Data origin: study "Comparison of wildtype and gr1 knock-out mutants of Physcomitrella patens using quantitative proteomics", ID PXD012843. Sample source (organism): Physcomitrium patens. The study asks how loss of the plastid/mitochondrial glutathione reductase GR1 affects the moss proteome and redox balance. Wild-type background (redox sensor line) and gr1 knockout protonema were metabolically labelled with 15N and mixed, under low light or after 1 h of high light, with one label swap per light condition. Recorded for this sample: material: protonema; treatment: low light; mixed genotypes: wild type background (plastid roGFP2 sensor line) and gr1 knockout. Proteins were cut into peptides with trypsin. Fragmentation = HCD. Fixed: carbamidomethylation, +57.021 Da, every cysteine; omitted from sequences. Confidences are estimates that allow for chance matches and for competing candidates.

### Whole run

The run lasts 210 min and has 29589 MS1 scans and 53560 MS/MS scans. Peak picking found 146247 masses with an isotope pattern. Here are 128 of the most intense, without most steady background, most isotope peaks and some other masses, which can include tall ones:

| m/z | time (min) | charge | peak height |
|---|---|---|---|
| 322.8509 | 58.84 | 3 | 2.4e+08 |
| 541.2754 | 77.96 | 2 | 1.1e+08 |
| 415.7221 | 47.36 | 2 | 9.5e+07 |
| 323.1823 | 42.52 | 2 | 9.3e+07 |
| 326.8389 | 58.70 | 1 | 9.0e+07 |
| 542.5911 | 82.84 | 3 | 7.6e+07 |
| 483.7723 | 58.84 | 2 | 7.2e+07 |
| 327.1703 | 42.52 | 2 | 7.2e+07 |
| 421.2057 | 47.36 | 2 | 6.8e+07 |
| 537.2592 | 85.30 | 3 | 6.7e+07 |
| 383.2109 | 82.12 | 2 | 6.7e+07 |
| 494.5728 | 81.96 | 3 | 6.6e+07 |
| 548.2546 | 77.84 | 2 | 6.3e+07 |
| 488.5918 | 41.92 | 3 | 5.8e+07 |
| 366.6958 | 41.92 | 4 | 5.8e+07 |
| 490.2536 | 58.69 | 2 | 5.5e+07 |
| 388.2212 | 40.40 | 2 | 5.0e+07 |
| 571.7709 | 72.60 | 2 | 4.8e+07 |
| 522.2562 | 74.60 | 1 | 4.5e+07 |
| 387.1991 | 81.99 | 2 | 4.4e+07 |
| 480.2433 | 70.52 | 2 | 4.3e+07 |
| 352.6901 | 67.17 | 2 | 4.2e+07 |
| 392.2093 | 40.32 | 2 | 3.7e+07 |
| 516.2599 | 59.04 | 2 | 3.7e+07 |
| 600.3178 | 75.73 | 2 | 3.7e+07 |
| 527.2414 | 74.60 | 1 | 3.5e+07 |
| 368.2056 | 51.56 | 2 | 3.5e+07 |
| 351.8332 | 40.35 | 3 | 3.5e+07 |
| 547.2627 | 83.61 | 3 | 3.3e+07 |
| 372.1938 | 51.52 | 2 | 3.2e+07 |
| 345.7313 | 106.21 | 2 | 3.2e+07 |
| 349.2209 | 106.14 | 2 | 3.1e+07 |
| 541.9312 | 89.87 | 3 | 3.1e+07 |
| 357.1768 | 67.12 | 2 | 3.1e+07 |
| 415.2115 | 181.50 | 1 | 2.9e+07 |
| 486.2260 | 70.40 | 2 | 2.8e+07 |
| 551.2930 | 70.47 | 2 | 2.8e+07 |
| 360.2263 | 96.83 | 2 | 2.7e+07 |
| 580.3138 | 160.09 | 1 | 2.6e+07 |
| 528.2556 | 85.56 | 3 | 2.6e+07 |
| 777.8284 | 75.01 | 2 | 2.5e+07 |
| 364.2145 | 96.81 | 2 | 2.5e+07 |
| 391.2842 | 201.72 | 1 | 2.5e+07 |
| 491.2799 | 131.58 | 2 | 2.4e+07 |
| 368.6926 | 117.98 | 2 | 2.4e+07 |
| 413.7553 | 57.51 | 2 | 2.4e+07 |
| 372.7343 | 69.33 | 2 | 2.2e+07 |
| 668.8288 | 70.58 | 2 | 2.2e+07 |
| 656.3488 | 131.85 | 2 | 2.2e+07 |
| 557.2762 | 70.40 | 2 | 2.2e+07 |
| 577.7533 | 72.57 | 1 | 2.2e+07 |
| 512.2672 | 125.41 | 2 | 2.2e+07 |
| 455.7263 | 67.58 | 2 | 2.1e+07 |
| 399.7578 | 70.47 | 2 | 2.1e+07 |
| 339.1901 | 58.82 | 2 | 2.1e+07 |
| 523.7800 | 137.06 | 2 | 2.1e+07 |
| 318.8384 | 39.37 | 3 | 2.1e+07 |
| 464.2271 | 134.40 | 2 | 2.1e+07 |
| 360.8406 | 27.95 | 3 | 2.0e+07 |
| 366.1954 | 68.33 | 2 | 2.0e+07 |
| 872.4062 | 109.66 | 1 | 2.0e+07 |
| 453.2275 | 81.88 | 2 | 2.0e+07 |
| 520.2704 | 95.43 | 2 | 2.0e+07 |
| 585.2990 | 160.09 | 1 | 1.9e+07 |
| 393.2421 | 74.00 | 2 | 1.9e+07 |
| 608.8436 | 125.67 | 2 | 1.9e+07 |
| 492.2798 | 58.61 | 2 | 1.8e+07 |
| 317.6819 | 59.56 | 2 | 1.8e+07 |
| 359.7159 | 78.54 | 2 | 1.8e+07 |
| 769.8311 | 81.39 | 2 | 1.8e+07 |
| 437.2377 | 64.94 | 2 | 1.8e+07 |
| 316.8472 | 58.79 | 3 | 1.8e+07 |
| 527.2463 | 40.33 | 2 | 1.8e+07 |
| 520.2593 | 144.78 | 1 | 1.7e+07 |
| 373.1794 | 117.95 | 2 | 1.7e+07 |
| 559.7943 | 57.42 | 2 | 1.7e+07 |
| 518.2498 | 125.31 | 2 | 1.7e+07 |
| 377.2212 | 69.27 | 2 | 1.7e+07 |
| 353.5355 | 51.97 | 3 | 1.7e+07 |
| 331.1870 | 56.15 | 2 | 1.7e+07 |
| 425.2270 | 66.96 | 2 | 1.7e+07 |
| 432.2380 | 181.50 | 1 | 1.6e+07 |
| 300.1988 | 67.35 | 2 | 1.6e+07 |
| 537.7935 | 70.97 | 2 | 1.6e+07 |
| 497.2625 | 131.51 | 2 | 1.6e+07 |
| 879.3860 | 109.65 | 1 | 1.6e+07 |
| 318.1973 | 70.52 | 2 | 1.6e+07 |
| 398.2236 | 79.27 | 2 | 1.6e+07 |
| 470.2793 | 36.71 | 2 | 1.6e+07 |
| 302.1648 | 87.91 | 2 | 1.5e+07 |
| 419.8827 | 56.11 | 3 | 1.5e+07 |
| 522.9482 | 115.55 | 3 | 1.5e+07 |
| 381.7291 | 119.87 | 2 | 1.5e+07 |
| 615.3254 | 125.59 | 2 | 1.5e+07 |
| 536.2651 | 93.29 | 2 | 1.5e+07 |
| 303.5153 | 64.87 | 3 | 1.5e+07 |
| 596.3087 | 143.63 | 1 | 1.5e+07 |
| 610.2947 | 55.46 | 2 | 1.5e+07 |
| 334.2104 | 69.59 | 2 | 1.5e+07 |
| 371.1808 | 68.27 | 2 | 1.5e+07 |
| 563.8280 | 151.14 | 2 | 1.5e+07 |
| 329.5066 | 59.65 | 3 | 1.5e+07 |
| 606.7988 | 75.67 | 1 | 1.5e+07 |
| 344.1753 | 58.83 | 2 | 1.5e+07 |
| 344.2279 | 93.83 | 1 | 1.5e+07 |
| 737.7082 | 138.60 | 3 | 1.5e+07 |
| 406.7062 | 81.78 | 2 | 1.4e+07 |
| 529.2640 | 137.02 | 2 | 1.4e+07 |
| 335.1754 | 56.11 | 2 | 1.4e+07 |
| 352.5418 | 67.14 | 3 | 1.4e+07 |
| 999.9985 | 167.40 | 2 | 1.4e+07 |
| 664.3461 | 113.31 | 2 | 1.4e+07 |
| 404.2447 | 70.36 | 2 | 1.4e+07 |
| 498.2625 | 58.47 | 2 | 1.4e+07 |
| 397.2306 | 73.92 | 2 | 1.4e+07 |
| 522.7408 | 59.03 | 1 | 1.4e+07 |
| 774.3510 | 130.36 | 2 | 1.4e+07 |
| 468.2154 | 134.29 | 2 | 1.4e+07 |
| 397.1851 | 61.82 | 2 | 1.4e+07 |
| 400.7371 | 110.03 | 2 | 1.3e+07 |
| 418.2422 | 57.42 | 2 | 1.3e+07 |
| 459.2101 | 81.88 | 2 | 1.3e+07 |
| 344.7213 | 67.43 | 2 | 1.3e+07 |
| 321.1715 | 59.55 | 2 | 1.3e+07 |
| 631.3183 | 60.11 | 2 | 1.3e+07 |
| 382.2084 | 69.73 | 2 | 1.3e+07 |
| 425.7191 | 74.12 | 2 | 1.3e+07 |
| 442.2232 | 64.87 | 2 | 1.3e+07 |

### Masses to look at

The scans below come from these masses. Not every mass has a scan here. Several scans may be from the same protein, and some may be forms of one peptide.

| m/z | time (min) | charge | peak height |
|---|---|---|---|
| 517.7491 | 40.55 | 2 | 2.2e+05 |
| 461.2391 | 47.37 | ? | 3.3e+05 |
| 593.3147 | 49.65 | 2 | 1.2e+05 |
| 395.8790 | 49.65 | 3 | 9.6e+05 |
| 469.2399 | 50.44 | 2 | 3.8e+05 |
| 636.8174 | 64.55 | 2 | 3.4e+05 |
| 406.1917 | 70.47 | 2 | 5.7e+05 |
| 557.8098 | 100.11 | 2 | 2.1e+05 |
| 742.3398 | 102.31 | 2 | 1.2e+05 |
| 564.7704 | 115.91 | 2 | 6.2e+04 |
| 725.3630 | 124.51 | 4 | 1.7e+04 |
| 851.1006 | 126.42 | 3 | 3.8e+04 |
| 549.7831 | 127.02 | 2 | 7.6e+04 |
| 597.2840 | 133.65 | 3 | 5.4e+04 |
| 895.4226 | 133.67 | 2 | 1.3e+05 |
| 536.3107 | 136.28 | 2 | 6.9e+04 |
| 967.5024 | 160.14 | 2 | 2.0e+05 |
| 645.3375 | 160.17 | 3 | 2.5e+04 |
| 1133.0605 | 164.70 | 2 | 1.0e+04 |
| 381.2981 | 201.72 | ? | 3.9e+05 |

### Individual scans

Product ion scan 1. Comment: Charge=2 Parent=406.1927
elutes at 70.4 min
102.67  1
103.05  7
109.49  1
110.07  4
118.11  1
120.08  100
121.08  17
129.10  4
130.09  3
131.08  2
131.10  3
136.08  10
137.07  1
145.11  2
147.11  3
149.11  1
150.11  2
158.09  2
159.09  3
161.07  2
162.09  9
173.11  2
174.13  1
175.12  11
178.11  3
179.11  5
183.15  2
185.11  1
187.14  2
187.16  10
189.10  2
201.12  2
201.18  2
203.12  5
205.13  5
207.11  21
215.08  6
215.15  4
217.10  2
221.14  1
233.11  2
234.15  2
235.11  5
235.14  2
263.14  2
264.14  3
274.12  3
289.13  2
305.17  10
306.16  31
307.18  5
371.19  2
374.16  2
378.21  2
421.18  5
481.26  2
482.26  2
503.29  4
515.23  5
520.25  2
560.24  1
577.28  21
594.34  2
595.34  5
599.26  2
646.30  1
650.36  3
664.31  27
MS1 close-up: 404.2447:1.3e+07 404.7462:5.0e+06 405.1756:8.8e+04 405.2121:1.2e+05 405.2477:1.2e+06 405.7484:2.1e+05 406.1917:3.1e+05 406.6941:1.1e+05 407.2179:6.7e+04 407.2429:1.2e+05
Best match: FSGVDMR (prob. 0.99)
Source protein: 30S ribosomal protein S9, chloroplastic (LOC112272821, A9TQQ5)
Annotated peaks: imm(F) 120.08, y1-NH3 158.09, y1 175.12, a2 207.11, b2-H2O 217.10, b2 235.11, b3-H2O 274.12, y2-NH3 289.13, y2 306.16, y3 421.18, y4 520.25, y5-NH3 560.24, y5 577.28, y6-H2O 646.30, y6 664.31

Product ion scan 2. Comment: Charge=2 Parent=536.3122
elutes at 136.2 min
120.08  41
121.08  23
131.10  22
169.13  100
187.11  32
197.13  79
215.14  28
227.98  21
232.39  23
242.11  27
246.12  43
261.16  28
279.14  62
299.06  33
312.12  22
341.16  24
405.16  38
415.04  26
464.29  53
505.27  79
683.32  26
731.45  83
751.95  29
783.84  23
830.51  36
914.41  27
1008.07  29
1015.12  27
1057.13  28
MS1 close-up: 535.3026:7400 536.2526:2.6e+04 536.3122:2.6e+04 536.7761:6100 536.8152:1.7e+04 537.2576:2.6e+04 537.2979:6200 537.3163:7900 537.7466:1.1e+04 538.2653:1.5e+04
Best match: GSPVILPFGGK (prob. 0.99)
Source protein: allene-oxide cyclase (LOC112280616, A9RB27)
Annotated peaks: imm(F) 120.08, y2-NH3 187.11, b3 242.11, y3 261.16, y9++ 464.29, y5 505.27, y7 731.45, y8 830.51

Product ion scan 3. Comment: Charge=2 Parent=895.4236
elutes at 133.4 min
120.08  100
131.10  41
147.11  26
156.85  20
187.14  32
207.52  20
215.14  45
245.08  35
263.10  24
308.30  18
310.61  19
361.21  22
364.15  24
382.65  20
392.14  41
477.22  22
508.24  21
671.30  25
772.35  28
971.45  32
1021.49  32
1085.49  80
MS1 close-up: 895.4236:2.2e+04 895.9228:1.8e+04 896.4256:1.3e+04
Best match: LTFDEVNAQTYM(ox)DVK (prob. 0.99)
Source protein: 33 kDa subunit of oxygen evolving system of photosystem II (LOC112280608, A9RS28)
Annotated peaks: imm(F) 120.08, y1 147.11, a2 187.14, b2 215.14, DE internal 245.08, FD internal 263.10, y3 361.21, TFD internal 364.15, FDE internal 392.14, b4 477.22, y4 508.24, y5 671.30, y6 772.35, y8 971.45, y9-CH4SO 1021.49, y9 1085.49

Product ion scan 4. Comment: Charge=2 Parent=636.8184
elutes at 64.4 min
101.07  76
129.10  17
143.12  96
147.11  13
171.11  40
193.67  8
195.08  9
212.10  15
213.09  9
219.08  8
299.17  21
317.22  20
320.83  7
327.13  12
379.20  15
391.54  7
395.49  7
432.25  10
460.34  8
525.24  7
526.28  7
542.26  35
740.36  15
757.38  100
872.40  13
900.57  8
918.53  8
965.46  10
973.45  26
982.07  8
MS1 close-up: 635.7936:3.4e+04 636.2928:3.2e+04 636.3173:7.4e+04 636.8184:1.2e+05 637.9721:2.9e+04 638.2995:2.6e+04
Best match: GLQTDPNNDGLK picked at isotope +1 (prob. 0.99)
Source protein: STI1 domain-containing protein (LOC112288661, A0A2K1JVG5)
Annotated peaks: imm(Q) 101.07, y1-H2O 129.10, a2 143.12, y1 147.11, b2 171.11, PN internal 212.10, DP internal 213.09, b3 299.17, y3 317.22, DPN internal 327.13, y7++ 379.20, y4 432.25, y10-H2O++ 542.26, y7-NH3 740.36, y7 757.38, y8 872.40, y9 973.45

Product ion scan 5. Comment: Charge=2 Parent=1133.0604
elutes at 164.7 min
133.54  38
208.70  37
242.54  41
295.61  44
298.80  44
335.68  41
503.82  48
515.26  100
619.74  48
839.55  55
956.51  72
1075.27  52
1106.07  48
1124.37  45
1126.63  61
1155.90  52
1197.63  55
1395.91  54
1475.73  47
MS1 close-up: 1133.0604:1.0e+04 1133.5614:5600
Best match: FEEVDGIDYAAVTVQLPGGER (prob. 0.60)
Source protein: 33 kDa subunit of oxygen evolving system of photosystem II (LOC112280608, A9RS28), if the peptide is right
Annotated peaks: y5 515.26, y9 956.51, y11 1126.63, y14 1475.73

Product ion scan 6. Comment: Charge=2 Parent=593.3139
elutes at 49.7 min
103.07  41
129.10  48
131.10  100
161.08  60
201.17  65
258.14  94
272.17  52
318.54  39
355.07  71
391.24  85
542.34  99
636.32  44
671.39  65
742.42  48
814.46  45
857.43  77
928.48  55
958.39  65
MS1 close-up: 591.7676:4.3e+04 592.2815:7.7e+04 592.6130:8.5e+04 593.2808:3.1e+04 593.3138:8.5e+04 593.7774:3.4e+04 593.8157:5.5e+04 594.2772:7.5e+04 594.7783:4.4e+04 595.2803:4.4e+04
Best match: SGLADAEAAKPR (prob. 0.99)
Source protein: STI1 domain-containing protein (LOC112288661, A0A2K1JVG5)
Annotated peaks: b3 258.14, y2 272.17, y5 542.34, y6 671.39, y7 742.42, y9 928.48

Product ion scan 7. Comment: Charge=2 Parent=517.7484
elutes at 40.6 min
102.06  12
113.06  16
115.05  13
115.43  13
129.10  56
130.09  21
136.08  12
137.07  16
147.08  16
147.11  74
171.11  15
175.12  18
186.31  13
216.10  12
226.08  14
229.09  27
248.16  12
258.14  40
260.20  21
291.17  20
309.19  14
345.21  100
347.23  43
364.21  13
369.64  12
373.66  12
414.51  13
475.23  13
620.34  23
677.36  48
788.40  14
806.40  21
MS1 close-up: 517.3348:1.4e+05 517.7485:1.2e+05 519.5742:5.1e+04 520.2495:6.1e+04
Best match: GGNEGFQPTK (prob. 0.99)
Source protein: 33 kDa subunit of oxygen evolving system of photosystem II (LOC112280608, A9RS28)
Annotated peaks: imm(E) 102.06, b2 115.05, y1-H2O 129.10, y1-NH3 130.09, y1 147.11, b3 229.09, y2 248.16, y3 345.21, y5 620.34, y6 677.36, y7 806.40

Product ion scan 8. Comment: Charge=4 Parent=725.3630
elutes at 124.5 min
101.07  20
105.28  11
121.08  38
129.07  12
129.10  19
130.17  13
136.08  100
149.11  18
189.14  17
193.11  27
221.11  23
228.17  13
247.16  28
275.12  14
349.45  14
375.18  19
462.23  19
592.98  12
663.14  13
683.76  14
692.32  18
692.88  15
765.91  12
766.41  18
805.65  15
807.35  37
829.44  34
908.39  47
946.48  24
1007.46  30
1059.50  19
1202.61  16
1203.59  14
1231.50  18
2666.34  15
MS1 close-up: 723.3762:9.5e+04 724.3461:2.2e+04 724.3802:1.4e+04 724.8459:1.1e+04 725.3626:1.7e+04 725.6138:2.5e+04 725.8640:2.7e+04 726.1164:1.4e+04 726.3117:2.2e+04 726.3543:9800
Best match: EVVKPTVWHPEVQQYAVTDTETGER (prob. 0.90)
Source protein: Peptidase M3A/M3B catalytic domain-containing protein (LOC112295983, A9T684)
Annotated peaks: imm(Q) 101.07, imm(Y) 136.08, VK internal 228.17, y4 462.23, y6 692.32, y7 807.35, b14++ 829.44, y8 908.39, b16++ 946.48, y9 1007.46

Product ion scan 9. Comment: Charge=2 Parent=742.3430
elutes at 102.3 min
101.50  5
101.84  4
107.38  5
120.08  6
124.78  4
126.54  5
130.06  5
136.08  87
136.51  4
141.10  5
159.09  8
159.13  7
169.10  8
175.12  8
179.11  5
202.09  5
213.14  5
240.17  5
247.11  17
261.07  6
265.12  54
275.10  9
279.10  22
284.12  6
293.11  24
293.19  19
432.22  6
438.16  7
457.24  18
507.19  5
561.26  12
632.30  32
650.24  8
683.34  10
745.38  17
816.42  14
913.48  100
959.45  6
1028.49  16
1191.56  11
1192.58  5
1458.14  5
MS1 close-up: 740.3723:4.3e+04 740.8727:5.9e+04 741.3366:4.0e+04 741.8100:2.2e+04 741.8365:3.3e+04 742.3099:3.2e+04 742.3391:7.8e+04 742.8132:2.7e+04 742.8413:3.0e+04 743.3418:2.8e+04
Best match: EYYDPAIAEQER (prob. 0.99)
Source protein: STI1 domain-containing protein (LOC112288661, A0A2K1JVG5)
Annotated peaks: imm(Y) 136.08, PA-CO internal 141.10, PA internal 169.10, y1 175.12, a2 265.12, b2-H2O 275.10, YD internal 279.10, DPA internal 284.12, b2 293.11, y3 432.22, b3-H2O 438.16, y8++ 457.24, y4 561.26, y5 632.30, b5-H2O 650.24, y6 745.38, y7 816.42, y8 913.48, y9 1028.49, y10 1191.56

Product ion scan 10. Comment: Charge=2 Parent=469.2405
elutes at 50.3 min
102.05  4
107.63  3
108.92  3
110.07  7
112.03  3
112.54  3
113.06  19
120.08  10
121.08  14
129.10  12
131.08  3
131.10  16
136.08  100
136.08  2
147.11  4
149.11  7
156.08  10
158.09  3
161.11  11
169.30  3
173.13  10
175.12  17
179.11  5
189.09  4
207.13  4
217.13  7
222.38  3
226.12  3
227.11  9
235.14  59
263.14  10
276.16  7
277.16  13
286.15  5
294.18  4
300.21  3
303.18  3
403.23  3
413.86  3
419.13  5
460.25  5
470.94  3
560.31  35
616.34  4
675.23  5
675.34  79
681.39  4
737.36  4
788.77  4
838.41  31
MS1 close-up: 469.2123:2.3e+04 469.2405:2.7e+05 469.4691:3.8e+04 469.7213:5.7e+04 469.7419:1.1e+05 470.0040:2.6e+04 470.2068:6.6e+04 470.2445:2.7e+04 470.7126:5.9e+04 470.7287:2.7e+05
Best match: VYDGSLQR (prob. 0.99)
Source protein: allene-oxide cyclase (LOC112280616, A9RB27)
Annotated peaks: imm(Y) 136.08, y1-NH3 158.09, y1 175.12, a2 235.14, b2 263.14, y2-NH3 286.15, y2 303.18, y5 560.31, y6 675.34, y7 838.41

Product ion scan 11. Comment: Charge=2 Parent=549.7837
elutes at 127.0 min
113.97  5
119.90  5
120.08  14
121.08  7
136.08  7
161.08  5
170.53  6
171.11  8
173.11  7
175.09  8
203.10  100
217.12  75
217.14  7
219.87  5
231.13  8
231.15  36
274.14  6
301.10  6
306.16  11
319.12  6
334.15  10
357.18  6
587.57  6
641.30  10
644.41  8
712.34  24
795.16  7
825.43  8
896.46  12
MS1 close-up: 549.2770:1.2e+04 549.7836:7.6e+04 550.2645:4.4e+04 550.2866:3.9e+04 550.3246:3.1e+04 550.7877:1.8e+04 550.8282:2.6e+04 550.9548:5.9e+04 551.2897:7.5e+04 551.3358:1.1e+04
Best match: HFGDAIALAPS (prob. 0.75)
Source protein: STI1 domain-containing protein (LOC112288661, A0A2K1JVG5), if the peptide is right
Annotated peaks: imm(F) 120.08, y2 203.10, y3 274.14, GDAI internal 357.18, b6 641.30, b7 712.34, b8 825.43, b9 896.46

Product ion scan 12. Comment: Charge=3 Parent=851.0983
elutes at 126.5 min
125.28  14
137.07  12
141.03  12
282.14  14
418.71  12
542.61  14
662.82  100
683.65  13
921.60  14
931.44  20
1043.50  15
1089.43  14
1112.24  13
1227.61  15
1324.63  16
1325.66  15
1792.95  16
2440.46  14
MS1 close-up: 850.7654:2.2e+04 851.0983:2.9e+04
Best match: KLPEELCASVVPPSPSAEPSEQAK picked at isotope +1 (prob. 0.60)
Source protein: allene-oxide cyclase (LOC112280616, A9RB27), if the peptide is right
Annotated peaks: y13++ 662.82, y10 1043.50, y12 1227.61, y13 1324.63

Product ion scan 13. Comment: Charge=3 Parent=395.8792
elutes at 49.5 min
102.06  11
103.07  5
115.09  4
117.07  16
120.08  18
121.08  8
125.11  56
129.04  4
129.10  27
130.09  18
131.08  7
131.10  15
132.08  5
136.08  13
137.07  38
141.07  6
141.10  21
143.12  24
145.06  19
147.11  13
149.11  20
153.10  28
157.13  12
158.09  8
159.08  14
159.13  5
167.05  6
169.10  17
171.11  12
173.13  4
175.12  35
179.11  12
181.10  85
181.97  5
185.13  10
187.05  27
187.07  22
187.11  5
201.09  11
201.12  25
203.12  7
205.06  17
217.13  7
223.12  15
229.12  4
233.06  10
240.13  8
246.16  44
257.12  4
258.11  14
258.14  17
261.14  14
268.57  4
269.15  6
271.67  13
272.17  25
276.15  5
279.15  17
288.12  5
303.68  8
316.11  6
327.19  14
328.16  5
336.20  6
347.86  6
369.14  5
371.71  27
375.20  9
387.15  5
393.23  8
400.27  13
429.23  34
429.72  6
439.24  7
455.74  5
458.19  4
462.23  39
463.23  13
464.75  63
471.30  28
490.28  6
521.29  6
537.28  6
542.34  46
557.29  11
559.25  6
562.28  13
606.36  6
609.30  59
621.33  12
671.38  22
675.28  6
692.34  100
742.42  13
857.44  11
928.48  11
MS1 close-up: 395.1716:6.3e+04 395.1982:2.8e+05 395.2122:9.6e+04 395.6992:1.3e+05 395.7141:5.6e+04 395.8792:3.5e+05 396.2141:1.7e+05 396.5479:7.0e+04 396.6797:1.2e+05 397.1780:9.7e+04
The same neutral mass as scan 6, in a different charge state and at about the same time. Recurring here: scan 6's b3, y2, y5, y6, y7 and y9.
Best match: SGLADAEAAKPR (prob. 0.99)
Source protein: STI1 domain-containing protein (LOC112288661, A0A2K1JVG5)
Annotated peaks: imm(E) 102.06, a2 117.07, b2 145.06, y1-NH3 158.09, y1 175.12, b3-H2O 240.13, ADA internal 258.11, b3 258.14, y5++ 271.67, y2 272.17, DAE internal 316.11, y6-H2O++ 327.19, y6++ 336.20, y10+++ 347.86, y7++ 371.71, ADAE internal 387.15, y3 400.27, y8++ 429.23, y9-H2O++ 455.74, y9++ 464.75, y4 471.30, y10++ 521.29, y5 542.34, y6 671.38, y7 742.42, y8 857.44, y9 928.48

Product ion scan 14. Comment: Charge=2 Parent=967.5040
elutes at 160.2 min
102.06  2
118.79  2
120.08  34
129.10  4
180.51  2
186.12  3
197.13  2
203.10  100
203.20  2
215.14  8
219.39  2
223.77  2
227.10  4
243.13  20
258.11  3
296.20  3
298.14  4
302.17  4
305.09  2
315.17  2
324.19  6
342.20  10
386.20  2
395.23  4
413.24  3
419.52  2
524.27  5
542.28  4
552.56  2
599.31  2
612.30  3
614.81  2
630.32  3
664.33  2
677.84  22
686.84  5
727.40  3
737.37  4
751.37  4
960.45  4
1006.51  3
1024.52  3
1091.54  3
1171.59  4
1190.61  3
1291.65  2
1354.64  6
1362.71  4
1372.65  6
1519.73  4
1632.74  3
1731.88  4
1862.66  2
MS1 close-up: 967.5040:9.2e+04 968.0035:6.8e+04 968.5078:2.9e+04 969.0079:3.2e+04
Best match: ELVAEGKPEAFGGSFLVPS (prob. 0.99)
Source protein: 33 kDa subunit of oxygen evolving system of photosystem II (LOC112280608, A9RS28)
Annotated peaks: a1 102.06, imm(F) 120.08, GK internal 186.12, VP internal 197.13, y2 203.10, a2 215.14, PE internal 227.10, b2 243.13, AEG internal 258.11, PEA internal 298.14, y3 302.17, EGK internal 315.17, b3-H2O 324.19, b3 342.20, AEGK internal 386.20, b4-H2O 395.23, b4 413.24, b5-H2O 524.27, b5 542.28, b6 599.31, b12++ 614.81, b14-H2O++ 677.84, b14++ 686.84, b7 727.40, b15-H2O++ 751.37, b10-H2O 1006.51, b10 1024.52, b11 1171.59, b14-H2O 1354.64, b15 1519.73, b17 1731.88

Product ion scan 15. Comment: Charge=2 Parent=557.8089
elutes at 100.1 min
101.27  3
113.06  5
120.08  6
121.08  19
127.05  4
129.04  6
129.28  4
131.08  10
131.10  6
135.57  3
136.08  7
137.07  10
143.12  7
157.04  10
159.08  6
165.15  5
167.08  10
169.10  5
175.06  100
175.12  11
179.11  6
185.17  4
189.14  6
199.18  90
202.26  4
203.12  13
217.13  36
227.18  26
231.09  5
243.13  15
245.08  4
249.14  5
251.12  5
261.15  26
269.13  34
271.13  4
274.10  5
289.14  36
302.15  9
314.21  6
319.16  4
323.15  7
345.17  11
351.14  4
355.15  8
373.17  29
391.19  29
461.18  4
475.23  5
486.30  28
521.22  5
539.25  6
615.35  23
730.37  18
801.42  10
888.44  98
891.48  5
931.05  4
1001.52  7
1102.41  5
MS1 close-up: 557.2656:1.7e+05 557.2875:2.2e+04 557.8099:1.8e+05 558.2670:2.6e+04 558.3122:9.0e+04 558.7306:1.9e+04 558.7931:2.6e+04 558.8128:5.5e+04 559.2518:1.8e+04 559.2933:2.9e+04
Best match: LLSADEPTLR (prob. 0.99)
Source protein: Fumarylacetoacetase (LOC112280837, A0A7I4DWH1)
Annotated peaks: y1 175.12, a2 199.18, b2 227.18, SAD internal 274.10, b3 314.21, y4 486.30, y5 615.35, y6 730.37, y7 801.42, y8 888.44, y9 1001.52

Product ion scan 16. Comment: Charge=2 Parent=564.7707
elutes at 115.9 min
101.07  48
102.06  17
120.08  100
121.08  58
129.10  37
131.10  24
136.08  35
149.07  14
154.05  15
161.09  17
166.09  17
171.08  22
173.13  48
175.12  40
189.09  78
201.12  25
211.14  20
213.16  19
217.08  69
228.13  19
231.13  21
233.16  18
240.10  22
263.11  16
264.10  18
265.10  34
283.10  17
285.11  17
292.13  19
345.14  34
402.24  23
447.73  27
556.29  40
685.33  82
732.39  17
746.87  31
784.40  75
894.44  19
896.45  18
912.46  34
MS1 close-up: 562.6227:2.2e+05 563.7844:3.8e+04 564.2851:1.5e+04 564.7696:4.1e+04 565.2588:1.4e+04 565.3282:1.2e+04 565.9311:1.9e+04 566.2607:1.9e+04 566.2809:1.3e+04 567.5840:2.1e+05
Best match: SEQVESFFR (prob. 0.99)
Source protein: ERD4-related membrane protein (LOC112286841, A0A2K1K1T5)
Annotated peaks: imm(Q) 101.07, imm(E) 102.06, imm(F) 120.08, y1 175.12, a2 189.09, b2 217.08, QV internal 228.13, b3 345.14, y7-H2O++ 447.73, y4 556.29, y5 685.33, y6 784.40, y7-H2O 894.44, y7 912.46

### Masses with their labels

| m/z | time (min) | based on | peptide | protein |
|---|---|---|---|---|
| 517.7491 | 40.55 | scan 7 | GGNEGFQPTK | 33 kDa subunit of oxygen evolving system of photosystem II (A9RS28) |
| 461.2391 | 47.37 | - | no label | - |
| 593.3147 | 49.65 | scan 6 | SGLADAEAAKPR | STI1 domain-containing protein (A0A2K1JVG5) |
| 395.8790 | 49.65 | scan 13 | SGLADAEAAKPR | STI1 domain-containing protein (A0A2K1JVG5) |
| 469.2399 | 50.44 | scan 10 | VYDGSLQR | allene-oxide cyclase (A9RB27) |
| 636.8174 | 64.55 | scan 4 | GLQTDPNNDGLK picked at isotope +1 | STI1 domain-containing protein (A0A2K1JVG5) |
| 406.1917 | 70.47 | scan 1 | FSGVDMR | 30S ribosomal protein S9, chloroplastic (A9TQQ5) |
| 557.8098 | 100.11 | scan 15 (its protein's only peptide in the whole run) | LLSADEPTLR | Fumarylacetoacetase (A0A7I4DWH1) (rests on one peptide) |
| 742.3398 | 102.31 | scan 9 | EYYDPAIAEQER | STI1 domain-containing protein (A0A2K1JVG5) |
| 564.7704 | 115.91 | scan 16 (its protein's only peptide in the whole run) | SEQVESFFR | ERD4-related membrane protein (A0A2K1K1T5) (rests on one peptide) |
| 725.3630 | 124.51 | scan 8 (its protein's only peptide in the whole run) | EVVKPTVWHPEVQQYAVTDTETGER | Peptidase M3A/M3B catalytic domain-containing protein (A9T684) (rests on one peptide) |
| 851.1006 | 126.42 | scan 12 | KLPEELCASVVPPSPSAEPSEQAK picked at isotope +1 (uncertain) | allene-oxide cyclase (A9RB27), if the peptide is right |
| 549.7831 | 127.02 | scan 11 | HFGDAIALAPS (uncertain) | STI1 domain-containing protein (A0A2K1JVG5), if the peptide is right |
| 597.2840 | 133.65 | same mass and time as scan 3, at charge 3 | LTFDEVNAQTYM(ox)DVK | 33 kDa subunit of oxygen evolving system of photosystem II (A9RS28) |
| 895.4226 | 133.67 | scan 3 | LTFDEVNAQTYM(ox)DVK | 33 kDa subunit of oxygen evolving system of photosystem II (A9RS28) |
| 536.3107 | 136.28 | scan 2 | GSPVILPFGGK | allene-oxide cyclase (A9RB27) |
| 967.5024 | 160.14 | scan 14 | ELVAEGKPEAFGGSFLVPS | 33 kDa subunit of oxygen evolving system of photosystem II (A9RS28) |
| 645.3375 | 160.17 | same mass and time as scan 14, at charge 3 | ELVAEGKPEAFGGSFLVPS | 33 kDa subunit of oxygen evolving system of photosystem II (A9RS28) |
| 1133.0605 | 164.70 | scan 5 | FEEVDGIDYAAVTVQLPGGER (uncertain) | 33 kDa subunit of oxygen evolving system of photosystem II (A9RS28), if the peptide is right |
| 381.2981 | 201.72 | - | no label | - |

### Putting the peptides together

- Scans 2 and 10: 2 peptides of allene-oxide cyclase (LOC112280616, A9RB27). These scans cover residues 25-35 and 56-63 of its 188 residues. Scan 12 may belong here too.
- Scans 3, 7 and 14: 3 peptides of 33 kDa subunit of oxygen evolving system of photosystem II (LOC112280608, A9RS28). These scans cover residues 87-101, 148-157 and 211-229 of its 326 residues. Scan 5 may belong here too.
- Scans 4, 6, 9 and 13: 3 peptides of STI1 domain-containing protein (LOC112288661, A0A2K1JVG5). These scans cover residues 96-119 and 402-413 of its 598 residues. Scan 11 may belong here too.